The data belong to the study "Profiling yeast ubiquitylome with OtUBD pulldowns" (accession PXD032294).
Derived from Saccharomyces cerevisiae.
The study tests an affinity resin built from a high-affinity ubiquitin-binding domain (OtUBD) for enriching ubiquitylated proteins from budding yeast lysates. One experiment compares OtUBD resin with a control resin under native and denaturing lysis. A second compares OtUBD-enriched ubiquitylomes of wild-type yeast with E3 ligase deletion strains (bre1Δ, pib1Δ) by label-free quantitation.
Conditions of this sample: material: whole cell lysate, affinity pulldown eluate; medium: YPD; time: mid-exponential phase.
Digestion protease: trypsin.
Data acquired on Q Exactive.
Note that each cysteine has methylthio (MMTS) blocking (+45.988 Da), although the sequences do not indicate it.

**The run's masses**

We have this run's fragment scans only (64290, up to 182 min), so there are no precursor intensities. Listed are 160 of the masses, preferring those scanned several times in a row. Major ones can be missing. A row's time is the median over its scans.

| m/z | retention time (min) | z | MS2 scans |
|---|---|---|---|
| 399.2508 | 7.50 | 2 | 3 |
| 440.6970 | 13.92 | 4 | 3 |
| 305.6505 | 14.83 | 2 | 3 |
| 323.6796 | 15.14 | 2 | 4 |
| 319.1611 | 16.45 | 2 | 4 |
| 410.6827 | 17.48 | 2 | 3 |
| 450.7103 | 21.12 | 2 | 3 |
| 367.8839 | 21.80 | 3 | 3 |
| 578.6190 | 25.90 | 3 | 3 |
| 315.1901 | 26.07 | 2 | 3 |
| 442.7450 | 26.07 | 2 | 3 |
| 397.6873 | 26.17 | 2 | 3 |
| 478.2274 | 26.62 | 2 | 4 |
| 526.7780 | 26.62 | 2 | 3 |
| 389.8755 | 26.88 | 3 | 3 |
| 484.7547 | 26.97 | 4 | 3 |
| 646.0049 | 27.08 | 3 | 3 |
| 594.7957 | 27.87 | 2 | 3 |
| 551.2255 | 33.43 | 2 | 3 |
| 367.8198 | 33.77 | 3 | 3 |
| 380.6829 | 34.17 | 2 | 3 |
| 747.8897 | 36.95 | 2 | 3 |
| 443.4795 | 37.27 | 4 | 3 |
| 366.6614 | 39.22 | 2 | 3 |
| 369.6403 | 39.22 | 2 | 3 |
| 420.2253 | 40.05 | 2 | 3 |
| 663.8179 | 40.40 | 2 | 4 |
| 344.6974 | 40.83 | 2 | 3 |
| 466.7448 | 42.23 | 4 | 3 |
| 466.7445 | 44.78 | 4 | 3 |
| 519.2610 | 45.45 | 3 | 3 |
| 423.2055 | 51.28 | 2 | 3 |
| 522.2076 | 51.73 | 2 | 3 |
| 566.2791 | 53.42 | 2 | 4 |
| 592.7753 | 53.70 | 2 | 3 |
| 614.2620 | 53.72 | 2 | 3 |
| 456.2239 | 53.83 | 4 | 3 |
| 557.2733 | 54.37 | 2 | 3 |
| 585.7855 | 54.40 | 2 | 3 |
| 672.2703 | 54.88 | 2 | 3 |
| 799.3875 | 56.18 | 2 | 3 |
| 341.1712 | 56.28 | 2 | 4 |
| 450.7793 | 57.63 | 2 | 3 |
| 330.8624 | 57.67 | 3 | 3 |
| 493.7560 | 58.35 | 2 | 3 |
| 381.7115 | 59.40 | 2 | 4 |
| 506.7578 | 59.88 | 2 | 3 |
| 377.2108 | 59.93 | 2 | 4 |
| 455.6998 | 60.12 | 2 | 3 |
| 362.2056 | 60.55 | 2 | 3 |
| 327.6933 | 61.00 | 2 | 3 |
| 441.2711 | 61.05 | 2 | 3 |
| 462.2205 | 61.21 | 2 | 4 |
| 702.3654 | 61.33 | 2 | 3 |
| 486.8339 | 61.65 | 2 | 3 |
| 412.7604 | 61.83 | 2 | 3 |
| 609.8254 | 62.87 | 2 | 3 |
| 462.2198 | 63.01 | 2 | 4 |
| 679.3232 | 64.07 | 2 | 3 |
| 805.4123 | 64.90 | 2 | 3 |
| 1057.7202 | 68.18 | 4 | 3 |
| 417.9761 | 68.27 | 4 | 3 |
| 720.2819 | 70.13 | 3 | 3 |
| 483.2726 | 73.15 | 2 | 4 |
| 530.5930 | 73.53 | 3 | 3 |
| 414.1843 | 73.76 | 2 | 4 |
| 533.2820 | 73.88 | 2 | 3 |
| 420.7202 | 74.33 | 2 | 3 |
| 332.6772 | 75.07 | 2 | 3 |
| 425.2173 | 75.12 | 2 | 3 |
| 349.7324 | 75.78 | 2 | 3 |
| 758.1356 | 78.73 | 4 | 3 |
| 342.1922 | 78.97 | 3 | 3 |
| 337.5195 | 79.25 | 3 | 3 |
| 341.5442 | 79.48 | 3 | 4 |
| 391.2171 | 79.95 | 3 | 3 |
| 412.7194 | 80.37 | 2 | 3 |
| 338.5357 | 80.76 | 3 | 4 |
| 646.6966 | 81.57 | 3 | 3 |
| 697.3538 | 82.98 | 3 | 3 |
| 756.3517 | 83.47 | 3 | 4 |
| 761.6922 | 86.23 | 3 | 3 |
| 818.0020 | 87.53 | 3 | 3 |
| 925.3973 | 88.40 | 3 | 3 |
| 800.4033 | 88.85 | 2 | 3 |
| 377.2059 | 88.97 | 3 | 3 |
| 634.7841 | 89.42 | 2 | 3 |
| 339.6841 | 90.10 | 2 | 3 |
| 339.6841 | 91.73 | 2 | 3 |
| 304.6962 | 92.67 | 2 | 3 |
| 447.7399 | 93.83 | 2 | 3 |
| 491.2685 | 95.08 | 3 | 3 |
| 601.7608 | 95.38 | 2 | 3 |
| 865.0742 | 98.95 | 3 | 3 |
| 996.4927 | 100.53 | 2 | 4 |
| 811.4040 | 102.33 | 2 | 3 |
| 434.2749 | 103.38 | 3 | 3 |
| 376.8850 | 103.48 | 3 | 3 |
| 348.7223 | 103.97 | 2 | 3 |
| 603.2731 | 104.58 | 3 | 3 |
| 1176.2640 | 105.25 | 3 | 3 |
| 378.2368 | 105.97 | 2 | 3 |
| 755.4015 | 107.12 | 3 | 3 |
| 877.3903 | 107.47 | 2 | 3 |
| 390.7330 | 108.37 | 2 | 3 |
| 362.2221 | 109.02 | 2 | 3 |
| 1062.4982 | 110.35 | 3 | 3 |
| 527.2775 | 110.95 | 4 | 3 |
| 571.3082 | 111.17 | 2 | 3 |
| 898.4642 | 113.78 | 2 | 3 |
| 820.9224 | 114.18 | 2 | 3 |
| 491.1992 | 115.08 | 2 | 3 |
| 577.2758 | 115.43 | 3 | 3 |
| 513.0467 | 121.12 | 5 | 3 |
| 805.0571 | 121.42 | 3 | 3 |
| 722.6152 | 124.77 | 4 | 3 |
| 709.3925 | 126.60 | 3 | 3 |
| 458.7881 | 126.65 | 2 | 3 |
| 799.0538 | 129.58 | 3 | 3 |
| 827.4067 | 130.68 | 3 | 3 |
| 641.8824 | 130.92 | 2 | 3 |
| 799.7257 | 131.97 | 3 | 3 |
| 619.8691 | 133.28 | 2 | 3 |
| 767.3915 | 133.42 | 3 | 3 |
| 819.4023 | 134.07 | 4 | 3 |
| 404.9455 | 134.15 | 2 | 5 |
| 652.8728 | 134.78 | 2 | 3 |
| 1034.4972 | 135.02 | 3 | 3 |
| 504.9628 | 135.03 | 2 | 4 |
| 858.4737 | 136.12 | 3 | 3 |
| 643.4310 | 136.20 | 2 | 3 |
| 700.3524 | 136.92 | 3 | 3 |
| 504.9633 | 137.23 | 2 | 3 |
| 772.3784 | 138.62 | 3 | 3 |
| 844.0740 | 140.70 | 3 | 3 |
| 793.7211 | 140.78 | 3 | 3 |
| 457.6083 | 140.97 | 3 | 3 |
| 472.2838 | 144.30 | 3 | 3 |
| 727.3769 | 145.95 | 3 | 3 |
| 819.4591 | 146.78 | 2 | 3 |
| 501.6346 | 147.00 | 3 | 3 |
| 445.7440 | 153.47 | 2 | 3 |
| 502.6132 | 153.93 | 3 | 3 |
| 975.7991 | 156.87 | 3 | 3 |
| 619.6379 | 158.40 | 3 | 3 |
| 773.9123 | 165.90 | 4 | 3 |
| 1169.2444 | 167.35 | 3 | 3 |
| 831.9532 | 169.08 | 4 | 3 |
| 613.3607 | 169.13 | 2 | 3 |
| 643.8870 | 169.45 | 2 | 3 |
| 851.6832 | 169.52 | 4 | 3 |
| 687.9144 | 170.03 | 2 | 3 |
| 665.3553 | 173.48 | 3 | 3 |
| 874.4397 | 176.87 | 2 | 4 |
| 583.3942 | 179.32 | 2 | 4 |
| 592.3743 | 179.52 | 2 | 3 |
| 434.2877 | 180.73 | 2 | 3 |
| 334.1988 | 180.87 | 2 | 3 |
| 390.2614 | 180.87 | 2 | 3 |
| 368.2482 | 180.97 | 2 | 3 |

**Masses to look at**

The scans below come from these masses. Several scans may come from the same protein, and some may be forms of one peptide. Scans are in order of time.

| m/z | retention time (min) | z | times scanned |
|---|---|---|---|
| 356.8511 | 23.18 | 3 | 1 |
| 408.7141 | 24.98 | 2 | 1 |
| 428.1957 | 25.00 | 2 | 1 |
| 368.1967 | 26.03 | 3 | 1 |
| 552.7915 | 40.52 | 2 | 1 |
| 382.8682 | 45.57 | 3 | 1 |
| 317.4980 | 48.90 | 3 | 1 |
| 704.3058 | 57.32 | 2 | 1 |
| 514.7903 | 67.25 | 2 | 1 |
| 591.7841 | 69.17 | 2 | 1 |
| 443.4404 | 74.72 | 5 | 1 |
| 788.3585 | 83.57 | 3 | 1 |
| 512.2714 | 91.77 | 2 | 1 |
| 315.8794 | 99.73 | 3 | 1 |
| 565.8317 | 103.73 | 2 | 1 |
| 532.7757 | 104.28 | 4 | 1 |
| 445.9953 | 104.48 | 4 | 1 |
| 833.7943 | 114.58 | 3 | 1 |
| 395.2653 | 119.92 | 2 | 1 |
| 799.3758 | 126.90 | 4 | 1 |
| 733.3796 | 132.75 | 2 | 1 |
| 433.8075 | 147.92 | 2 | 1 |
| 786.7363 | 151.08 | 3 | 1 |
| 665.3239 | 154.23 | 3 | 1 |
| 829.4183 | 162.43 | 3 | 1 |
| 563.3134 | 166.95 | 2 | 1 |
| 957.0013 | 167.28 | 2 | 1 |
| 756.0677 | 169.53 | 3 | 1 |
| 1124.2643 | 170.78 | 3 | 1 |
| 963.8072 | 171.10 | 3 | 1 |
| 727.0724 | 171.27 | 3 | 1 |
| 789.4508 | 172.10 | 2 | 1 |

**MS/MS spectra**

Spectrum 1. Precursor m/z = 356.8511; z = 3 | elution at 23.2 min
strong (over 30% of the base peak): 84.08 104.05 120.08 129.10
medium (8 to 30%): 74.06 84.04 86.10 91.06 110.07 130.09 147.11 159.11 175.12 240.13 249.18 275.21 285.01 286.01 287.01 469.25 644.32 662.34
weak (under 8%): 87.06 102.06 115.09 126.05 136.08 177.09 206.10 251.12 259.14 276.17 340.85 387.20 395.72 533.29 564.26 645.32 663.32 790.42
Proposed sequence: MFKEEEKK (confidence 0.99)
From: Zuotin (ZUO1, P32527)
Annotation:
y1++: 74.06
imm(E-H2O): 84.04
imm(K-NH3): 84.08
imm(E): 102.06
imm(M): 104.05
imm(F): 120.08
y1-H2O+: 129.10
y1-NH3+: 130.09
y1+: 147.11
a2+: 251.12
y2+: 275.21
y6-NH3++: 387.20
y6++: 395.72
y7++: 469.25
y4+: 533.29
y5-H2O+: 644.32
y5-NH3+: 645.32
y5+: 662.34
y6+: 790.42

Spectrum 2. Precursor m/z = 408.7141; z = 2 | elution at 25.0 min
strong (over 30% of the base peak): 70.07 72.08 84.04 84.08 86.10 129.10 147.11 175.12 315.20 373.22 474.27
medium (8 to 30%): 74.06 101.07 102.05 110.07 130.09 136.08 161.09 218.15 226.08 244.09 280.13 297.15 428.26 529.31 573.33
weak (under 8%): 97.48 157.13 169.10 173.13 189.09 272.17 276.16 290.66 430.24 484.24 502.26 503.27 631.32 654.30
Proposed sequence: ENVTPTR (confidence 0.99)
From: E3 ubiquitin-protein ligase HEL2 (HEL2, Q05580)
Annotation:
imm(P): 70.07
imm(V): 72.08
imm(T): 74.06
imm(E-H2O): 84.04
a1+: 102.05
y1+: 175.12
b2-H2O+: 226.08
b2+: 244.09
y2+: 276.16
y3+: 373.22
y4+: 474.27
y5+: 573.33

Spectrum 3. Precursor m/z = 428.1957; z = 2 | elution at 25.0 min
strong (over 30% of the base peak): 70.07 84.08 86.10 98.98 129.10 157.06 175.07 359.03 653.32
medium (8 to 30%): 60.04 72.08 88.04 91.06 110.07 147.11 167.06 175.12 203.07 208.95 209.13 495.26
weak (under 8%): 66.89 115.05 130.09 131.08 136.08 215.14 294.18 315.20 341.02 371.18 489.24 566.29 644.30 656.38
Proposed sequence: SDSASNFK (confidence 0.99)
From: AP-1 accessory protein LAA1 (LAA1, P39526)
Annotation:
a1+: 60.04
imm(K-NH3): 84.08
imm(D): 88.04
y1-H2O+: 129.10
y1-NH3+: 130.09
y1+: 147.11
a2+: 175.07
b2+: 203.07
y2+: 294.18
y4+: 495.26
y5+: 566.29
y6+: 653.32

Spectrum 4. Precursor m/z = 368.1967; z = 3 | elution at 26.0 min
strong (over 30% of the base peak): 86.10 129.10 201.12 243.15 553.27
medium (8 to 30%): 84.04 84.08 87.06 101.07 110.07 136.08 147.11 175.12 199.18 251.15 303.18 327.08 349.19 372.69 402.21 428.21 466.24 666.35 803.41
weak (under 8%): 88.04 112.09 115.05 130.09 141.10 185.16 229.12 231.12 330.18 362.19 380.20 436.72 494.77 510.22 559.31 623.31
Proposed sequence: KWEREAGAR (confidence 0.90)
From: Zuotin (ZUO1, P32527)
Annotation:
imm(E-H2O): 84.04
imm(K-NH3): 84.08
imm(R-NH3): 112.09
y1+: 175.12
y3+: 303.18
y6++: 330.18
prec-H2O+++: 362.19

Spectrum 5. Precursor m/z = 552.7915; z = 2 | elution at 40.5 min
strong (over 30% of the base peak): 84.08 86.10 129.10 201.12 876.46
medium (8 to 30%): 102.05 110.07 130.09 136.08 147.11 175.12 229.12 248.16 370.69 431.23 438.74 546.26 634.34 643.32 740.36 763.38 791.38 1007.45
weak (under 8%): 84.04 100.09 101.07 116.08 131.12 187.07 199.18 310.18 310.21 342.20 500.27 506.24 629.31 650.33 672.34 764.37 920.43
Proposed sequence: DILEKEETK (confidence 0.99)
From: Mannosyl-oligosaccharide glucosidase (CWH41, P53008)
Annotation:
imm(E-H2O): 84.04
imm(K-NH3): 84.08
imm(L/I): 86.10
imm(E): 102.05
y1-H2O+: 129.10
y1-NH3+: 130.09
y1+: 147.11
a2+: 201.12
b2+: 229.12
y2+: 248.16
b3+: 342.20
y7++: 438.74
internal LEKE: 500.27
y4+: 506.24
y5+: 634.34
y6+: 763.38
y7+: 876.46

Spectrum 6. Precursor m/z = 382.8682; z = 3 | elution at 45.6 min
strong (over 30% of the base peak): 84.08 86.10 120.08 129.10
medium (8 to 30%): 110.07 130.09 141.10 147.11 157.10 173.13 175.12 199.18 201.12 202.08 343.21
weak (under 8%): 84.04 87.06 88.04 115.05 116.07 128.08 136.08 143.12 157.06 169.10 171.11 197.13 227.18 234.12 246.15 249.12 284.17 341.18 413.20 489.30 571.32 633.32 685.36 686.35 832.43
Proposed sequence: ISNFNSSLHK (confidence 0.99)
From: Nucleoporin NUP192 (NUP192, P47054)
Annotation:
imm(K-NH3): 84.08
imm(L/I): 86.10
imm(N): 87.06
imm(H): 110.07
imm(F): 120.08
y1-H2O+: 129.10
y1-NH3+: 130.09
y1+: 147.11
a2+: 173.13
b2+: 201.12
internal SN: 202.08
y2+: 284.17
y5+: 571.32
y6+: 685.36
y7+: 832.43

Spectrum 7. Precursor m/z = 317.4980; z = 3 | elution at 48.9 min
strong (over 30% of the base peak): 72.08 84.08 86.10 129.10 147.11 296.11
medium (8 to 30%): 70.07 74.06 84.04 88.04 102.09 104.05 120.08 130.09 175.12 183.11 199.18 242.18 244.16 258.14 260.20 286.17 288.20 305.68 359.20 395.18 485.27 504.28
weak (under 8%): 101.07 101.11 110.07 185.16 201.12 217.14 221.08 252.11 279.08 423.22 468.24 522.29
Proposed sequence: KLQDAVCK (confidence 0.99)
From: Long-chain-fatty-acid--CoA ligase 4 (FAA4, P47912)
Annotation:
imm(V): 72.08
y1++: 74.06
imm(Q-NH3): 84.04
imm(K-NH3): 84.08
imm(L/I): 86.10
imm(D): 88.04
imm(Q): 101.07
a1+: 101.11
y1-H2O+: 129.10
y1-NH3+: 130.09
y1+: 147.11
b2+: 242.18
y2-NH3+: 279.08
y2+: 296.11
y3+: 395.18
b4-NH3+: 468.24
b4+: 485.27

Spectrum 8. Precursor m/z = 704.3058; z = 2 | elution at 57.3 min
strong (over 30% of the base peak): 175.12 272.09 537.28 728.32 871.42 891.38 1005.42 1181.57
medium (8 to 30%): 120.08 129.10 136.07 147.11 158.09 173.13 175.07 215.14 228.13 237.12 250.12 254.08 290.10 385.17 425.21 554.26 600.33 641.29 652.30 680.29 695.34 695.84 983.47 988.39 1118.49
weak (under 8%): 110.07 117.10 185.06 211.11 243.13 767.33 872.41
Proposed sequence: DSSLNYSSESYR (confidence 0.99)
From: Nucleoporin NUP192 (NUP192, P47054)
Annotation:
imm(Y): 136.07
y1-NH3+: 158.09
a2+: 175.07
y1+: 175.12
b2-H2O+: 185.06
internal LN: 228.13
b3-H2O+: 272.09
b3+: 290.10
b4-H2O+: 385.17
y3+: 425.21
y4+: 554.26
y5+: 641.29
b6+: 680.29
y6+: 728.32
y7+: 891.38
y8+: 1005.42

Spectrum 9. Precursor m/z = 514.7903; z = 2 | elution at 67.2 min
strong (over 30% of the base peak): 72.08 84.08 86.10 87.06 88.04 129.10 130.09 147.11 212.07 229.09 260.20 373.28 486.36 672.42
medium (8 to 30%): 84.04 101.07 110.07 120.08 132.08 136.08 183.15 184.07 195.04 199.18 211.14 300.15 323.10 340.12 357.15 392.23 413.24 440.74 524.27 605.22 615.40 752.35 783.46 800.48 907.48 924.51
Proposed sequence: NNQGELLLK (confidence 0.99)
From: a variant or close relative of Long-chain-fatty-acid--CoA ligase 4 (FAA4, P47912)
Annotation:
imm(E-H2O): 84.04
imm(K-NH3): 84.08
imm(L/I): 86.10
a1+: 87.06
imm(Q): 101.07
y1-H2O+: 129.10
y1-NH3+: 130.09
y1+: 147.11
b2-NH3+: 212.07
b2+: 229.09
y2+: 260.20
internal GEL: 300.15
b3-NH3+: 340.12
b3+: 357.15
y3+: 373.28
y7-NH3++: 392.23
internal GELL: 413.24
y4+: 486.36
y5+: 615.40
y6+: 672.42
b7-NH3+: 752.35
y7-NH3+: 783.46
y7+: 800.48

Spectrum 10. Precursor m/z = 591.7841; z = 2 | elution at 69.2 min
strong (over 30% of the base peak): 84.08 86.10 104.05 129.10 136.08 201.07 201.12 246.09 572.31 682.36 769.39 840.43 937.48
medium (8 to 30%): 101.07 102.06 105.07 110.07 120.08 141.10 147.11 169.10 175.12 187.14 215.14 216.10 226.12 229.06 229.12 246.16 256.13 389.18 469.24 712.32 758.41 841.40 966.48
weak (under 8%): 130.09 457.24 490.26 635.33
Proposed sequence: MNPASPQYFK (confidence 0.99)
From: E3 ubiquitin-protein ligase HEL2 (HEL2, Q05580)
Annotation:
imm(K-NH3): 84.08
imm(Q): 101.07
imm(M): 104.05
imm(F): 120.08
y1-H2O+: 129.10
y1-NH3+: 130.09
imm(Y): 136.08
y1+: 147.11
b2-NH3+: 229.06
b2+: 246.09
internal PAS: 256.13
internal PQY: 389.18
y3+: 457.24
y8++: 469.24
y5+: 682.36
y6+: 769.39
y7+: 840.43
y8+: 937.48

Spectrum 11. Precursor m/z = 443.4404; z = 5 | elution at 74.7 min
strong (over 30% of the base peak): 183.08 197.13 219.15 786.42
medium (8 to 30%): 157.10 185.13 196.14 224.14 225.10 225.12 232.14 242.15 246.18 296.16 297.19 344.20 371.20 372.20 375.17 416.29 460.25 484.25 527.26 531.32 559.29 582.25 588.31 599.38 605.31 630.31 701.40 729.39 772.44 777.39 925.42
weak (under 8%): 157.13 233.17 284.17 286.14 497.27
Proposed sequence: IGVKPNGENKFHIFASTSHK with an M+2 precursor (confidence 0.85)
From: Long-chain-fatty-acid--CoA ligase 4 (FAA4, P47912)
Annotation:
y2+: 284.17
y3+: 371.20
y5+: 559.29
y16+++: 605.31
y6+: 630.31
y7+: 777.39

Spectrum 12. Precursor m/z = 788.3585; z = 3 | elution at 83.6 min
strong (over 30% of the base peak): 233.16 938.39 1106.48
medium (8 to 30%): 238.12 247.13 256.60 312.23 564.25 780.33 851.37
Proposed sequence: IFSQTTNSTYNPASATDNMSGR (confidence 0.60)
From: Nucleoporin NUP192 (NUP192, P47054), if the peptide is right
Annotation:
a2+: 233.16
y5+: 564.25
y7+: 780.33
y8+: 851.37
y9+: 938.39
y11+: 1106.48

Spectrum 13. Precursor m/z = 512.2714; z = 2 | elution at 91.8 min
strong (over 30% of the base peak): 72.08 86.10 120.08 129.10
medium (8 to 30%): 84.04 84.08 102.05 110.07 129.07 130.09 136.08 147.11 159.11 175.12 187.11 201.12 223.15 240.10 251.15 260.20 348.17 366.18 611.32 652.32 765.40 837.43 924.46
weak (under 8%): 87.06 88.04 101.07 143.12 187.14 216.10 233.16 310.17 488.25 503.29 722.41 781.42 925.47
Proposed sequence: VSDFESVLK (confidence 0.99)
From: Protein transport protein SEC20 (SEC20, P28791)
Annotation:
imm(V): 72.08
imm(E-H2O): 84.04
imm(K-NH3): 84.08
imm(L/I): 86.10
imm(D): 88.04
imm(E): 102.05
imm(F): 120.08
y1-H2O+: 129.10
y1-NH3+: 130.09
y1+: 147.11
a2+: 159.11
b2+: 187.11
y2+: 260.20
y6+: 722.41
y7+: 837.43
y8+: 924.46

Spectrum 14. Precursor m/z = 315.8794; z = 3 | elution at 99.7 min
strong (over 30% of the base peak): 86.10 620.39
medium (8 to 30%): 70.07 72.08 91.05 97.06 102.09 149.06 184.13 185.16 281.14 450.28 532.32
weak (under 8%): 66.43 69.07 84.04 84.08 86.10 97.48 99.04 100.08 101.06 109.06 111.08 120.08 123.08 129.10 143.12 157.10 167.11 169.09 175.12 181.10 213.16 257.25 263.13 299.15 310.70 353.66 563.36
Proposed sequence: LVIGIFKR (confidence 0.99)
From: Nucleoporin NUP192 (NUP192, P47054)
Annotation:
imm(V): 72.08
imm(K-NH3): 84.08
imm(L/I): 86.10
imm(F): 120.08
y1+: 175.12
a2+: 185.16
b2+: 213.16
y5++: 310.70
y3+: 450.28
y4+: 563.36
y5+: 620.39

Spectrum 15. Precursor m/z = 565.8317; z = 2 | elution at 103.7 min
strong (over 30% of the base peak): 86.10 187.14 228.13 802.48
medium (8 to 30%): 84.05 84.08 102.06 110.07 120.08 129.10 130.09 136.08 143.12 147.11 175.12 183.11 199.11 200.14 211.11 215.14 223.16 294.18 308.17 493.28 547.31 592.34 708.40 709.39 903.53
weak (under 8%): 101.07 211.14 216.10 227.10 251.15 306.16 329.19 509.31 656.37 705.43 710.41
Proposed sequence: INTPLVGAAFK (confidence 0.99)
From: Nucleoporin NUP192 (NUP192, P47054)
Annotation:
imm(K-NH3): 84.08
imm(L/I): 86.10
imm(F): 120.08
y1-H2O+: 129.10
y1-NH3+: 130.09
y1+: 147.11
internal TP: 199.11
a2+: 200.14
b2-NH3+: 211.11
internal PL: 211.14
internal NT: 216.10
b2+: 228.13
y2+: 294.18
b3+: 329.19
y5+: 493.28
internal PLVGAA: 509.31
y6+: 592.34
y7+: 705.43
y8+: 802.48
y9+: 903.53

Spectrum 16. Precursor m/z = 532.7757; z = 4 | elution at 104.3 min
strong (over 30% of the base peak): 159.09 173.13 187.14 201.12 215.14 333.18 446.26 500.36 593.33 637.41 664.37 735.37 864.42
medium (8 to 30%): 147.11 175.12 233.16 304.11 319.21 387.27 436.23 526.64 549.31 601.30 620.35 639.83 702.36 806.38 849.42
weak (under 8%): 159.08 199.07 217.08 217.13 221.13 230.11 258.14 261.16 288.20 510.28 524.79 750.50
Proposed sequence: LSENDKHIVNQWAFIGEK (confidence 0.90)
From: Mevalonate kinase (ERG12, P07277)
Annotation:
y1+: 147.11
imm(W): 159.09
a2+: 173.13
internal SE-H2O: 199.07
b2+: 201.12
internal SE: 217.08
internal FI-CO: 233.16
y2-H2O+: 258.14
internal FI: 261.16
y3+: 333.18
y4+: 446.26
y5+: 593.33
b11++: 639.83
y6+: 664.37
b7-H2O+: 806.38

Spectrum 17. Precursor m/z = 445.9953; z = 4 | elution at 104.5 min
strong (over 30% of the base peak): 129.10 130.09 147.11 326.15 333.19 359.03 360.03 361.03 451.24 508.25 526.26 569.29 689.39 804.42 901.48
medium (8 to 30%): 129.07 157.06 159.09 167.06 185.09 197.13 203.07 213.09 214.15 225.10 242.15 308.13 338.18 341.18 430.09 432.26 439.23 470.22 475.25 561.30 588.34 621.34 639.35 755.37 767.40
Proposed sequence: TSHLSLQIPDKEVWK (confidence 0.99)
From: Mannosyl-oligosaccharide glucosidase (CWH41, P53008)
Annotation:
y1-H2O+: 129.10
y1-NH3+: 130.09
y1+: 147.11
imm(W): 159.09
internal PD-CO: 185.09
internal PD: 213.09
internal LQ-CO: 214.15
internal SH: 225.10
internal LQ: 242.15
b3-H2O+: 308.13
b3+: 326.15
y2+: 333.19
internal SHL: 338.18
internal PDK: 341.18
y3+: 432.26
b4+: 439.23
y7++: 451.24
internal PDKE: 470.22
b5-H2O+: 508.25
b5+: 526.26
y4+: 561.30
internal PDKEV: 569.29
b6-H2O+: 621.34
b6+: 639.35
y5+: 689.39
internal PDKEVW: 755.37
b7+: 767.40
y6+: 804.42
y7+: 901.48

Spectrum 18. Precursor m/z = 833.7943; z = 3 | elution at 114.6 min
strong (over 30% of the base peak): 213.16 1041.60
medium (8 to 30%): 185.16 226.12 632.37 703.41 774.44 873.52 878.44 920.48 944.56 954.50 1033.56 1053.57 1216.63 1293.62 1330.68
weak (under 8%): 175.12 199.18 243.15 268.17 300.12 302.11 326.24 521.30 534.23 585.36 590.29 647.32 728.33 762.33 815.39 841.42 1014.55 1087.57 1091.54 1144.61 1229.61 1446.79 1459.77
Proposed sequence: VIIFGEHSAVYNKPAVAASVSALR (confidence 0.99)
From: Mevalonate kinase (ERG12, P07277)
Annotation:
y1+: 175.12
a2+: 185.16
b2+: 213.16
internal NK: 243.15
internal PAV: 268.17
b3+: 326.24
y11++: 521.30
y12++: 585.36
y6+: 632.37
y7+: 703.41
y8+: 774.44
y9+: 873.52
y10+: 944.56
b9+: 954.50
y11+: 1041.60
b10+: 1053.57
y21++: 1087.57
b11+: 1216.63
b12+: 1330.68
y14+: 1446.79

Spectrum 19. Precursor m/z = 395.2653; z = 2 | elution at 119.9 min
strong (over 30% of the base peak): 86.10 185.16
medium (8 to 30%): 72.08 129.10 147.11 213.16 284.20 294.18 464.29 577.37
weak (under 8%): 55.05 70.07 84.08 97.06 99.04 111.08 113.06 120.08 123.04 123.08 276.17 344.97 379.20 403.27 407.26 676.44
Against scan 14, this peptide measures about 156.10 Da lighter. Recurring here: scan 14's b2+. Moved by the same mass: scan 14's y3+ to 294.18 (y2+ here), y4+ to 407.26 (y3+ here), y5+ to 464.29 (y4+ here).
Proposed sequence: LVIGIFK (confidence 0.99)
From: Nucleoporin NUP192 (NUP192, P47054)
Annotation:
imm(V): 72.08
imm(K-NH3): 84.08
imm(L/I): 86.10
imm(F): 120.08
y1-H2O+: 129.10
y1+: 147.11
a2+: 185.16
b2+: 213.16
y2-H2O+: 276.17
internal IGI: 284.20
y2+: 294.18
y3+: 407.26
y4+: 464.29
y5+: 577.37
y6+: 676.44

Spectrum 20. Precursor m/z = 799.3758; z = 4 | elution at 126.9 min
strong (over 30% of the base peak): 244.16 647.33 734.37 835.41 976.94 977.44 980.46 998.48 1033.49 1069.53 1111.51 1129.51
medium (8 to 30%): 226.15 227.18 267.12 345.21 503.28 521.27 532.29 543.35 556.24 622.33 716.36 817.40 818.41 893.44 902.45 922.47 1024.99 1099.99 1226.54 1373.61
Proposed sequence: AKDEVELHFPKPEDPACIMYTSGSTGTPK (confidence 0.90)
From: Long-chain-fatty-acid--CoA ligase 4 (FAA4, P47912)
Annotation:
y2-H2O+: 226.15
y2+: 244.16
y3+: 345.21
y5+: 503.28
y7+: 647.33
y8-H2O+: 716.36
y8+: 734.37
y9-H2O+: 817.40
y9+: 835.41
b16-H2O++: 893.44
b16++: 902.45
b8+: 922.47
b17++: 976.94
b17++ isotope: 977.44
y10-H2O+: 980.46
y10+: 998.48
b18++: 1033.49
b9+: 1069.53
y11-H2O+: 1111.51
y11+: 1129.51

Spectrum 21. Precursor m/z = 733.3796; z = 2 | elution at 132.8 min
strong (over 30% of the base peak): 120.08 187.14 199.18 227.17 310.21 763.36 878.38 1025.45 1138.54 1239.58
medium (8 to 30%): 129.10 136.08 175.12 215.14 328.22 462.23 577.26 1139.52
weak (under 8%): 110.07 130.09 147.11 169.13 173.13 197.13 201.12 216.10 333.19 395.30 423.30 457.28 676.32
Proposed sequence: LLTIFDSVDESAR (confidence 0.99)
From: Nucleoporin NUP192 (NUP192, P47054)
Annotation:
imm(F): 120.08
y1+: 175.12
internal LT-CO: 187.14
internal LT-H2O: 197.13
a2+: 199.18
internal LT: 215.14
b2+: 227.17
b3-H2O+: 310.21
b3+: 328.22
y3+: 333.19
b4-H2O+: 423.30
y4+: 462.23
y5+: 577.26
y6+: 676.32
y7+: 763.36
y8+: 878.38
y9+: 1025.45
y10+: 1138.54
y11+: 1239.58

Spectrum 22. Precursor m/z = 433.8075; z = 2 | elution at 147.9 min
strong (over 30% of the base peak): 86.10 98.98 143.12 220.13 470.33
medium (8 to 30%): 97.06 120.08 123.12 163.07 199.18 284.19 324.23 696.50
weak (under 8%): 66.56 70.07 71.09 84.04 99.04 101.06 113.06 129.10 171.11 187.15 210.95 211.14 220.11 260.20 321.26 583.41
Proposed sequence: GLLLPLLK (confidence 0.98)
From: Pheromone-regulated membrane protein 4 (PRM4, Q12498)
Annotation:
imm(P): 70.07
imm(L/I): 86.10
y1-H2O+: 129.10
a2+: 143.12
b2+: 171.11
internal LP: 211.14
y2+: 260.20
b3+: 284.19
internal LLP: 324.23
y4+: 470.33
y5+: 583.41
y6+: 696.50

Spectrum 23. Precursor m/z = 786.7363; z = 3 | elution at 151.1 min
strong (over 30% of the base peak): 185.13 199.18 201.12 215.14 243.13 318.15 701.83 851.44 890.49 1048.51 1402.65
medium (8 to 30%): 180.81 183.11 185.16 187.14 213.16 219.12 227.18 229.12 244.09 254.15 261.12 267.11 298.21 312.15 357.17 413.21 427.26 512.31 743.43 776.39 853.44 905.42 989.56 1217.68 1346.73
Proposed sequence: LAIELGIM[Oxidation]VPGEDVESYIHEK (confidence 0.90)
From: Long-chain-fatty-acid--CoA ligase 4 (FAA4, P47912)
Annotation:
b2+: 185.13
internal VPG: 254.15
b3+: 298.21
internal GIM[Oxidation]: 318.15
y3+: 413.21
b4+: 427.26
y12++: 701.83
y6+: 776.39
y12+: 1402.65

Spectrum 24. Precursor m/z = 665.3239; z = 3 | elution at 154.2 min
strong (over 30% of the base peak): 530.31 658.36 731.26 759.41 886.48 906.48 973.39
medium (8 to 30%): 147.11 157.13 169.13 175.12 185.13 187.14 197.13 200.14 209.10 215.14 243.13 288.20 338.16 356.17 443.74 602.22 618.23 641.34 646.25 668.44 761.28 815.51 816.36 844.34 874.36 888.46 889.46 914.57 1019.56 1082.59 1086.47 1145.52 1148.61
Proposed sequence: HAFPCELEIFTQNQLR with an M+2 precursor (confidence 0.99)
From: E3 ubiquitin-protein ligase HEL2 (HEL2, Q05580)
Annotation:
y1+: 175.12
b2+: 209.10
internal EL-CO: 215.14
internal EL: 243.13
y2+: 288.20
b3-H2O+: 338.16
b3+: 356.17
y4+: 530.31
b5+: 602.22
y5-NH3+: 641.34
y5+: 658.36
b6+: 731.26
y6+: 759.41
b7+: 844.34
y7-H2O+: 888.46
y7-NH3+: 889.46
y7+: 906.48
b8+: 973.39
y8+: 1019.56
b9+: 1086.47
y9+: 1148.61

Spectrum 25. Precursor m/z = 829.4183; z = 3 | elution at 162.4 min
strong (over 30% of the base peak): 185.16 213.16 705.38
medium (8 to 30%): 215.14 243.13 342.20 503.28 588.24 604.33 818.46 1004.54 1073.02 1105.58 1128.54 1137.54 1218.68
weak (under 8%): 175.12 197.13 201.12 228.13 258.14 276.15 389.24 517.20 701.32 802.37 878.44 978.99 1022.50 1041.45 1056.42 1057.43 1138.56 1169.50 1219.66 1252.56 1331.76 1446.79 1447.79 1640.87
Proposed sequence: VIETSSNN[Deamidated]GHDLLTWITTNLEK (confidence 0.95)
From: AP-1 accessory protein LAA1 (LAA1, P39526)
Annotation:
a2+: 185.16
internal LT-H2O: 197.13
b2+: 213.16
internal LT: 215.14
internal NL: 228.13
internal IE: 243.13
y2-H2O+: 258.14
y2+: 276.15
b3+: 342.20
y3+: 389.24
y4+: 503.28
y5+: 604.33
y6+: 705.38
y7+: 818.46
y15++: 878.44
y17++: 978.99
y8+: 1004.54
y18++: 1022.50
y19++: 1073.02
y9+: 1105.58
y20-H2O++: 1128.54
y20++: 1137.54
y10+: 1218.68
y11+: 1331.76
y12+: 1446.79
y12+ isotope: 1447.79
y14+: 1640.87

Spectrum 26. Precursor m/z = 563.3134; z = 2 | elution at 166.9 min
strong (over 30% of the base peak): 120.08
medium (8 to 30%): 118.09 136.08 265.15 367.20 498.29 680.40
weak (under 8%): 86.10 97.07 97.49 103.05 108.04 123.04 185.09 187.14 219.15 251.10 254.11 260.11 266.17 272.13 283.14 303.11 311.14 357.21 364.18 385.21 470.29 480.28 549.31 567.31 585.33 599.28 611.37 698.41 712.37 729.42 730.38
Proposed sequence: LPSSLLSYFV (confidence 0.99)
From: Zuotin (ZUO1, P32527)
Annotation:
imm(L/I): 86.10
y1+: 118.09
imm(F): 120.08
imm(Y): 136.08
internal PS: 185.09
internal SY: 251.10
internal PSS-H2O: 254.11
y2+: 265.15
internal PSS: 272.13
internal YF-CO: 283.14
internal YF: 311.14
a4+: 357.21
internal LSY: 364.18
b4-H2O+: 367.20
b4+: 385.21
a5+: 470.29
b5-H2O+: 480.28
b5+: 498.29
internal PSSLLS: 585.33
b6+: 611.37
b7-H2O+: 680.40
b7+: 698.41

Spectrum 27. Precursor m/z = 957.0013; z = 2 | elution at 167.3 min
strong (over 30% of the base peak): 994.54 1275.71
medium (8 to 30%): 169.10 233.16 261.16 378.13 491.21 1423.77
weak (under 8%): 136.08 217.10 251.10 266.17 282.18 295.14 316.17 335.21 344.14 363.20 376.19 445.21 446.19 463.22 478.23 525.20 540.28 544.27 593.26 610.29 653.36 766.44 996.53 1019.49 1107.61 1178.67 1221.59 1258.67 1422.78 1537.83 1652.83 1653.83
Proposed sequence: FLDDFPAIPMILTYTR (confidence 0.99)
From: Mevalonate kinase (ERG12, P07277)
Annotation:
imm(Y): 136.08
internal PA: 169.10
a2+: 233.16
b2+: 261.16
internal PAI: 282.18
internal FPA: 316.17
internal LDD: 344.14
b3+: 376.19
internal DDF: 378.13
a4+: 463.22
b4+: 491.21
y4+: 540.28
y5+: 653.36
y6+: 766.44
y8+: 994.54
y11+: 1275.71
y12+: 1422.78
y12+ isotope: 1423.77
y14+: 1652.83
y14+ isotope: 1653.83

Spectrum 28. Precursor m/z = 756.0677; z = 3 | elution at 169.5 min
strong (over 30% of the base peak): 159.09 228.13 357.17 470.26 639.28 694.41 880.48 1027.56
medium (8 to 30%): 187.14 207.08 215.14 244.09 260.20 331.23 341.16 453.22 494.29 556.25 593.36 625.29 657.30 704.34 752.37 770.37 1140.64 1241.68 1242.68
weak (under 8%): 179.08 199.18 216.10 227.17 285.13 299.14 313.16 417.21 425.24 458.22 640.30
Proposed sequence: INELPGWSQTLFWTVYALK (confidence 0.99)
From: Long-chain-fatty-acid--CoA ligase 4 (FAA4, P47912)
Annotation:
imm(W): 159.09
internal TL-CO: 187.14
internal TL: 215.14
internal SQ: 216.10
b2+: 228.13
internal NE: 244.09
y2+: 260.20
y3+: 331.23
internal PGW: 341.16
b3+: 357.17
b4+: 470.26
y4+: 494.29
internal PGWSQ: 556.25
y5+: 593.36
internal PGWSQT: 657.30
y6+: 694.41
y7+: 880.48
y8+: 1027.56
y9+: 1140.64
y10+: 1241.68
y10+ isotope: 1242.68

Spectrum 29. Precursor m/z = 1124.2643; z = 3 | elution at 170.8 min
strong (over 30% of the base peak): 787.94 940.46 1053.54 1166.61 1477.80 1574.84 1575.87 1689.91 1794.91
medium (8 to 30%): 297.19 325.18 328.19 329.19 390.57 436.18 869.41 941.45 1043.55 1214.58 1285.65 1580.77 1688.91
Proposed sequence: SKVPQEFQVQNPNIANPPTLLLAFSEMLSR with an M+2 precursor (confidence 0.90)
From: Mannosyl-oligosaccharide glucosidase (CWH41, P53008)
Annotation:
b3-H2O+: 297.19
y14++: 787.94
y7+: 869.41
y8+: 940.46
b9+: 1043.55
y9+: 1053.54
y10+: 1166.61
b11+: 1285.65
y13+: 1477.80
y14+: 1574.84
y15+: 1688.91
y15+ isotope: 1689.91
b16+: 1794.91

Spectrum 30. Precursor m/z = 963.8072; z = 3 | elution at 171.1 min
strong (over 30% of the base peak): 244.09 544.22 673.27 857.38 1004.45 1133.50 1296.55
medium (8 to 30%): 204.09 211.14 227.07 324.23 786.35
Proposed sequence: DQPLIRPINSSASTLYEFALECFTK (confidence 0.90)
From: Long-chain-fatty-acid--CoA ligase 4 (FAA4, P47912)
Annotation:
internal PL: 211.14
b2-NH3+: 227.07
b2+: 244.09
internal PLI: 324.23
y4+: 544.22
y5+: 673.27
y6+: 786.35
y7+: 857.38
y8+: 1004.45
y9+: 1133.50
y10+: 1296.55

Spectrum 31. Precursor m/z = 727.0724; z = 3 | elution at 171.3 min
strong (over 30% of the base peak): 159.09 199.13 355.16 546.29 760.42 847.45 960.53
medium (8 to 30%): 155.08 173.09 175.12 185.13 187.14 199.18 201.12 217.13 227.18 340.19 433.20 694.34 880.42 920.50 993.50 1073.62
Proposed sequence: ILPQEPEIWIISTLLEER (confidence 0.99)
From: Pre-mRNA-splicing factor 6 (PRP6, P19735)
Annotation:
imm(W): 159.09
y1+: 175.12
a2+: 199.18
internal IS: 201.12
b2+: 227.18
internal PEI: 340.19
internal PQE: 355.16
y3+: 433.20
y4+: 546.29
internal PQEPEI: 694.34
y6+: 760.42
y7+: 847.45
b8+: 920.50
y8+: 960.53
y9+: 1073.62

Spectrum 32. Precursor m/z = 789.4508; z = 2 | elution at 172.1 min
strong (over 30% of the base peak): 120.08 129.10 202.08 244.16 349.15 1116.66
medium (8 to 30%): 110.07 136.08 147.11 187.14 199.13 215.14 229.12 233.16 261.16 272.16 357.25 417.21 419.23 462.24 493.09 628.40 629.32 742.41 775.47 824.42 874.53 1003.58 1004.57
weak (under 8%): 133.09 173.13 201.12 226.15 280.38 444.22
Proposed sequence: SNFILEVFGTIIPK (confidence 0.99)
From: Nucleoporin NUP192 (NUP192, P47054)
Annotation:
imm(F): 120.08
y1-H2O+: 129.10
y1+: 147.11
internal TI-CO: 187.14
internal EV-CO: 201.12
b2+: 202.08
internal TI: 215.14
y2-H2O+: 226.15
internal EV: 229.12
internal FI-CO: 233.16
y2+: 244.16
internal FI: 261.16
internal GTI: 272.16
b3+: 349.15
y3+: 357.25
internal FGTI: 419.23
b4-H2O+: 444.22
b4+: 462.24
y6+: 628.40
y7+: 775.47
y8+: 874.53
y9+: 1003.58
y10+: 1116.66

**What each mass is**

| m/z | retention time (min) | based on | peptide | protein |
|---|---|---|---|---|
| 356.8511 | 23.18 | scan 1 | MFKEEEKK | ZUO1 |
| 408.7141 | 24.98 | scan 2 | ENVTPTR | HEL2 |
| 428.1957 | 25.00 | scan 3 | SDSASNFK | LAA1 |
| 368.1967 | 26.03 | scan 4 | KWEREAGAR | ZUO1 |
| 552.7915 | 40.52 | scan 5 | DILEKEETK | CWH41 |
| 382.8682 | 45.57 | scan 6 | ISNFNSSLHK | NUP192 |
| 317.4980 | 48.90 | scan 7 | KLQDAVCK | FAA4 |
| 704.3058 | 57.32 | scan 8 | DSSLNYSSESYR | NUP192 |
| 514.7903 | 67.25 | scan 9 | NNQGELLLK | a variant or close relative of FAA4 |
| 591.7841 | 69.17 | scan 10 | MNPASPQYFK | HEL2 |
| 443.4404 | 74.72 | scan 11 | IGVKPNGENKFHIFASTSHK with an M+2 precursor | FAA4 |
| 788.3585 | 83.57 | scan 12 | IFSQTTNSTYNPASATDNMSGR (uncertain) | NUP192, if the peptide is right |
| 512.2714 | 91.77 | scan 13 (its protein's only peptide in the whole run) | VSDFESVLK | SEC20 (rests on one peptide) |
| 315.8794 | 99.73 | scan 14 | LVIGIFKR | NUP192 |
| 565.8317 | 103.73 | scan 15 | INTPLVGAAFK | NUP192 |
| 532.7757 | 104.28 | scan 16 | LSENDKHIVNQWAFIGEK | ERG12 |
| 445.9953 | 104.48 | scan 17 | TSHLSLQIPDKEVWK | CWH41 |
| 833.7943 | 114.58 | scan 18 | VIIFGEHSAVYNKPAVAASVSALR | ERG12 |
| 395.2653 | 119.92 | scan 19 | LVIGIFK | NUP192 |
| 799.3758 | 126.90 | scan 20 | AKDEVELHFPKPEDPACIMYTSGSTGTPK | FAA4 |
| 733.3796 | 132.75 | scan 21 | LLTIFDSVDESAR | NUP192 |
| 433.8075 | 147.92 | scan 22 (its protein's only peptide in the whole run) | GLLLPLLK | PRM4 (rests on one peptide) |
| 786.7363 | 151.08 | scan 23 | LAIELGIM[Oxidation]VPGEDVESYIHEK | FAA4 |
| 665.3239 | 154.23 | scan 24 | HAFPCELEIFTQNQLR with an M+2 precursor | HEL2 |
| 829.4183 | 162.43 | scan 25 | VIETSSNN[Deamidated]GHDLLTWITTNLEK | LAA1 |
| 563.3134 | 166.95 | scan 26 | LPSSLLSYFV | ZUO1 |
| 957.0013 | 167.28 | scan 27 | FLDDFPAIPMILTYTR | ERG12 |
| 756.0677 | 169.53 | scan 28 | INELPGWSQTLFWTVYALK | FAA4 |
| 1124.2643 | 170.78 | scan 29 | SKVPQEFQVQNPNIANPPTLLLAFSEMLSR with an M+2 precursor | CWH41 |
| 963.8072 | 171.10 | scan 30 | DQPLIRPINSSASTLYEFALECFTK | FAA4 |
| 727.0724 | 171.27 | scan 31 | ILPQEPEIWIISTLLEER | PRP6 |
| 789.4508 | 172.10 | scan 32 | SNFILEVFGTIIPK | NUP192 |

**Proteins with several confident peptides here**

- Scans 1, 4 and 26: 3 peptides of Zuotin (ZUO1, P32527). These scans cover residues 288-295, 301-309 and 424-433 of its 433 residues.
- Scans 2, 10 and 24: 3 peptides of E3 ubiquitin-protein ligase HEL2 (HEL2, Q05580). These scans cover residues 7-13, 192-207 and 255-264 of its 639 residues.
- Scans 3 and 25: 2 peptides of AP-1 accessory protein LAA1 (LAA1, P39526). These scans cover residues 9-30 and 428-435 of its 2014 residues.
- Scans 5, 17 and 29: 3 peptides of Mannosyl-oligosaccharide glucosidase (CWH41, P53008). These scans cover residues 226-240, 255-263 and 471-500 of its 833 residues.
- Scans 6, 8, 14, 15, 19, 21 and 32: 7 peptides of Nucleoporin NUP192 (NUP192, P47054). These scans cover residues 569-578, 645-655, 682-693, 965-977, 1325-1338 and 1636-1643 of its 1683 residues. Scan 12 may belong here too.
- Scans 7, 9, 11, 20, 23, 28 and 30: 7 peptides of Long-chain-fatty-acid--CoA ligase 4 (FAA4, P47912) or of its close relatives.
- Scans 16, 18 and 27: 3 peptides of Mevalonate kinase (ERG12, P07277). These scans cover residues 13-36, 175-192 and 230-245 of its 443 residues.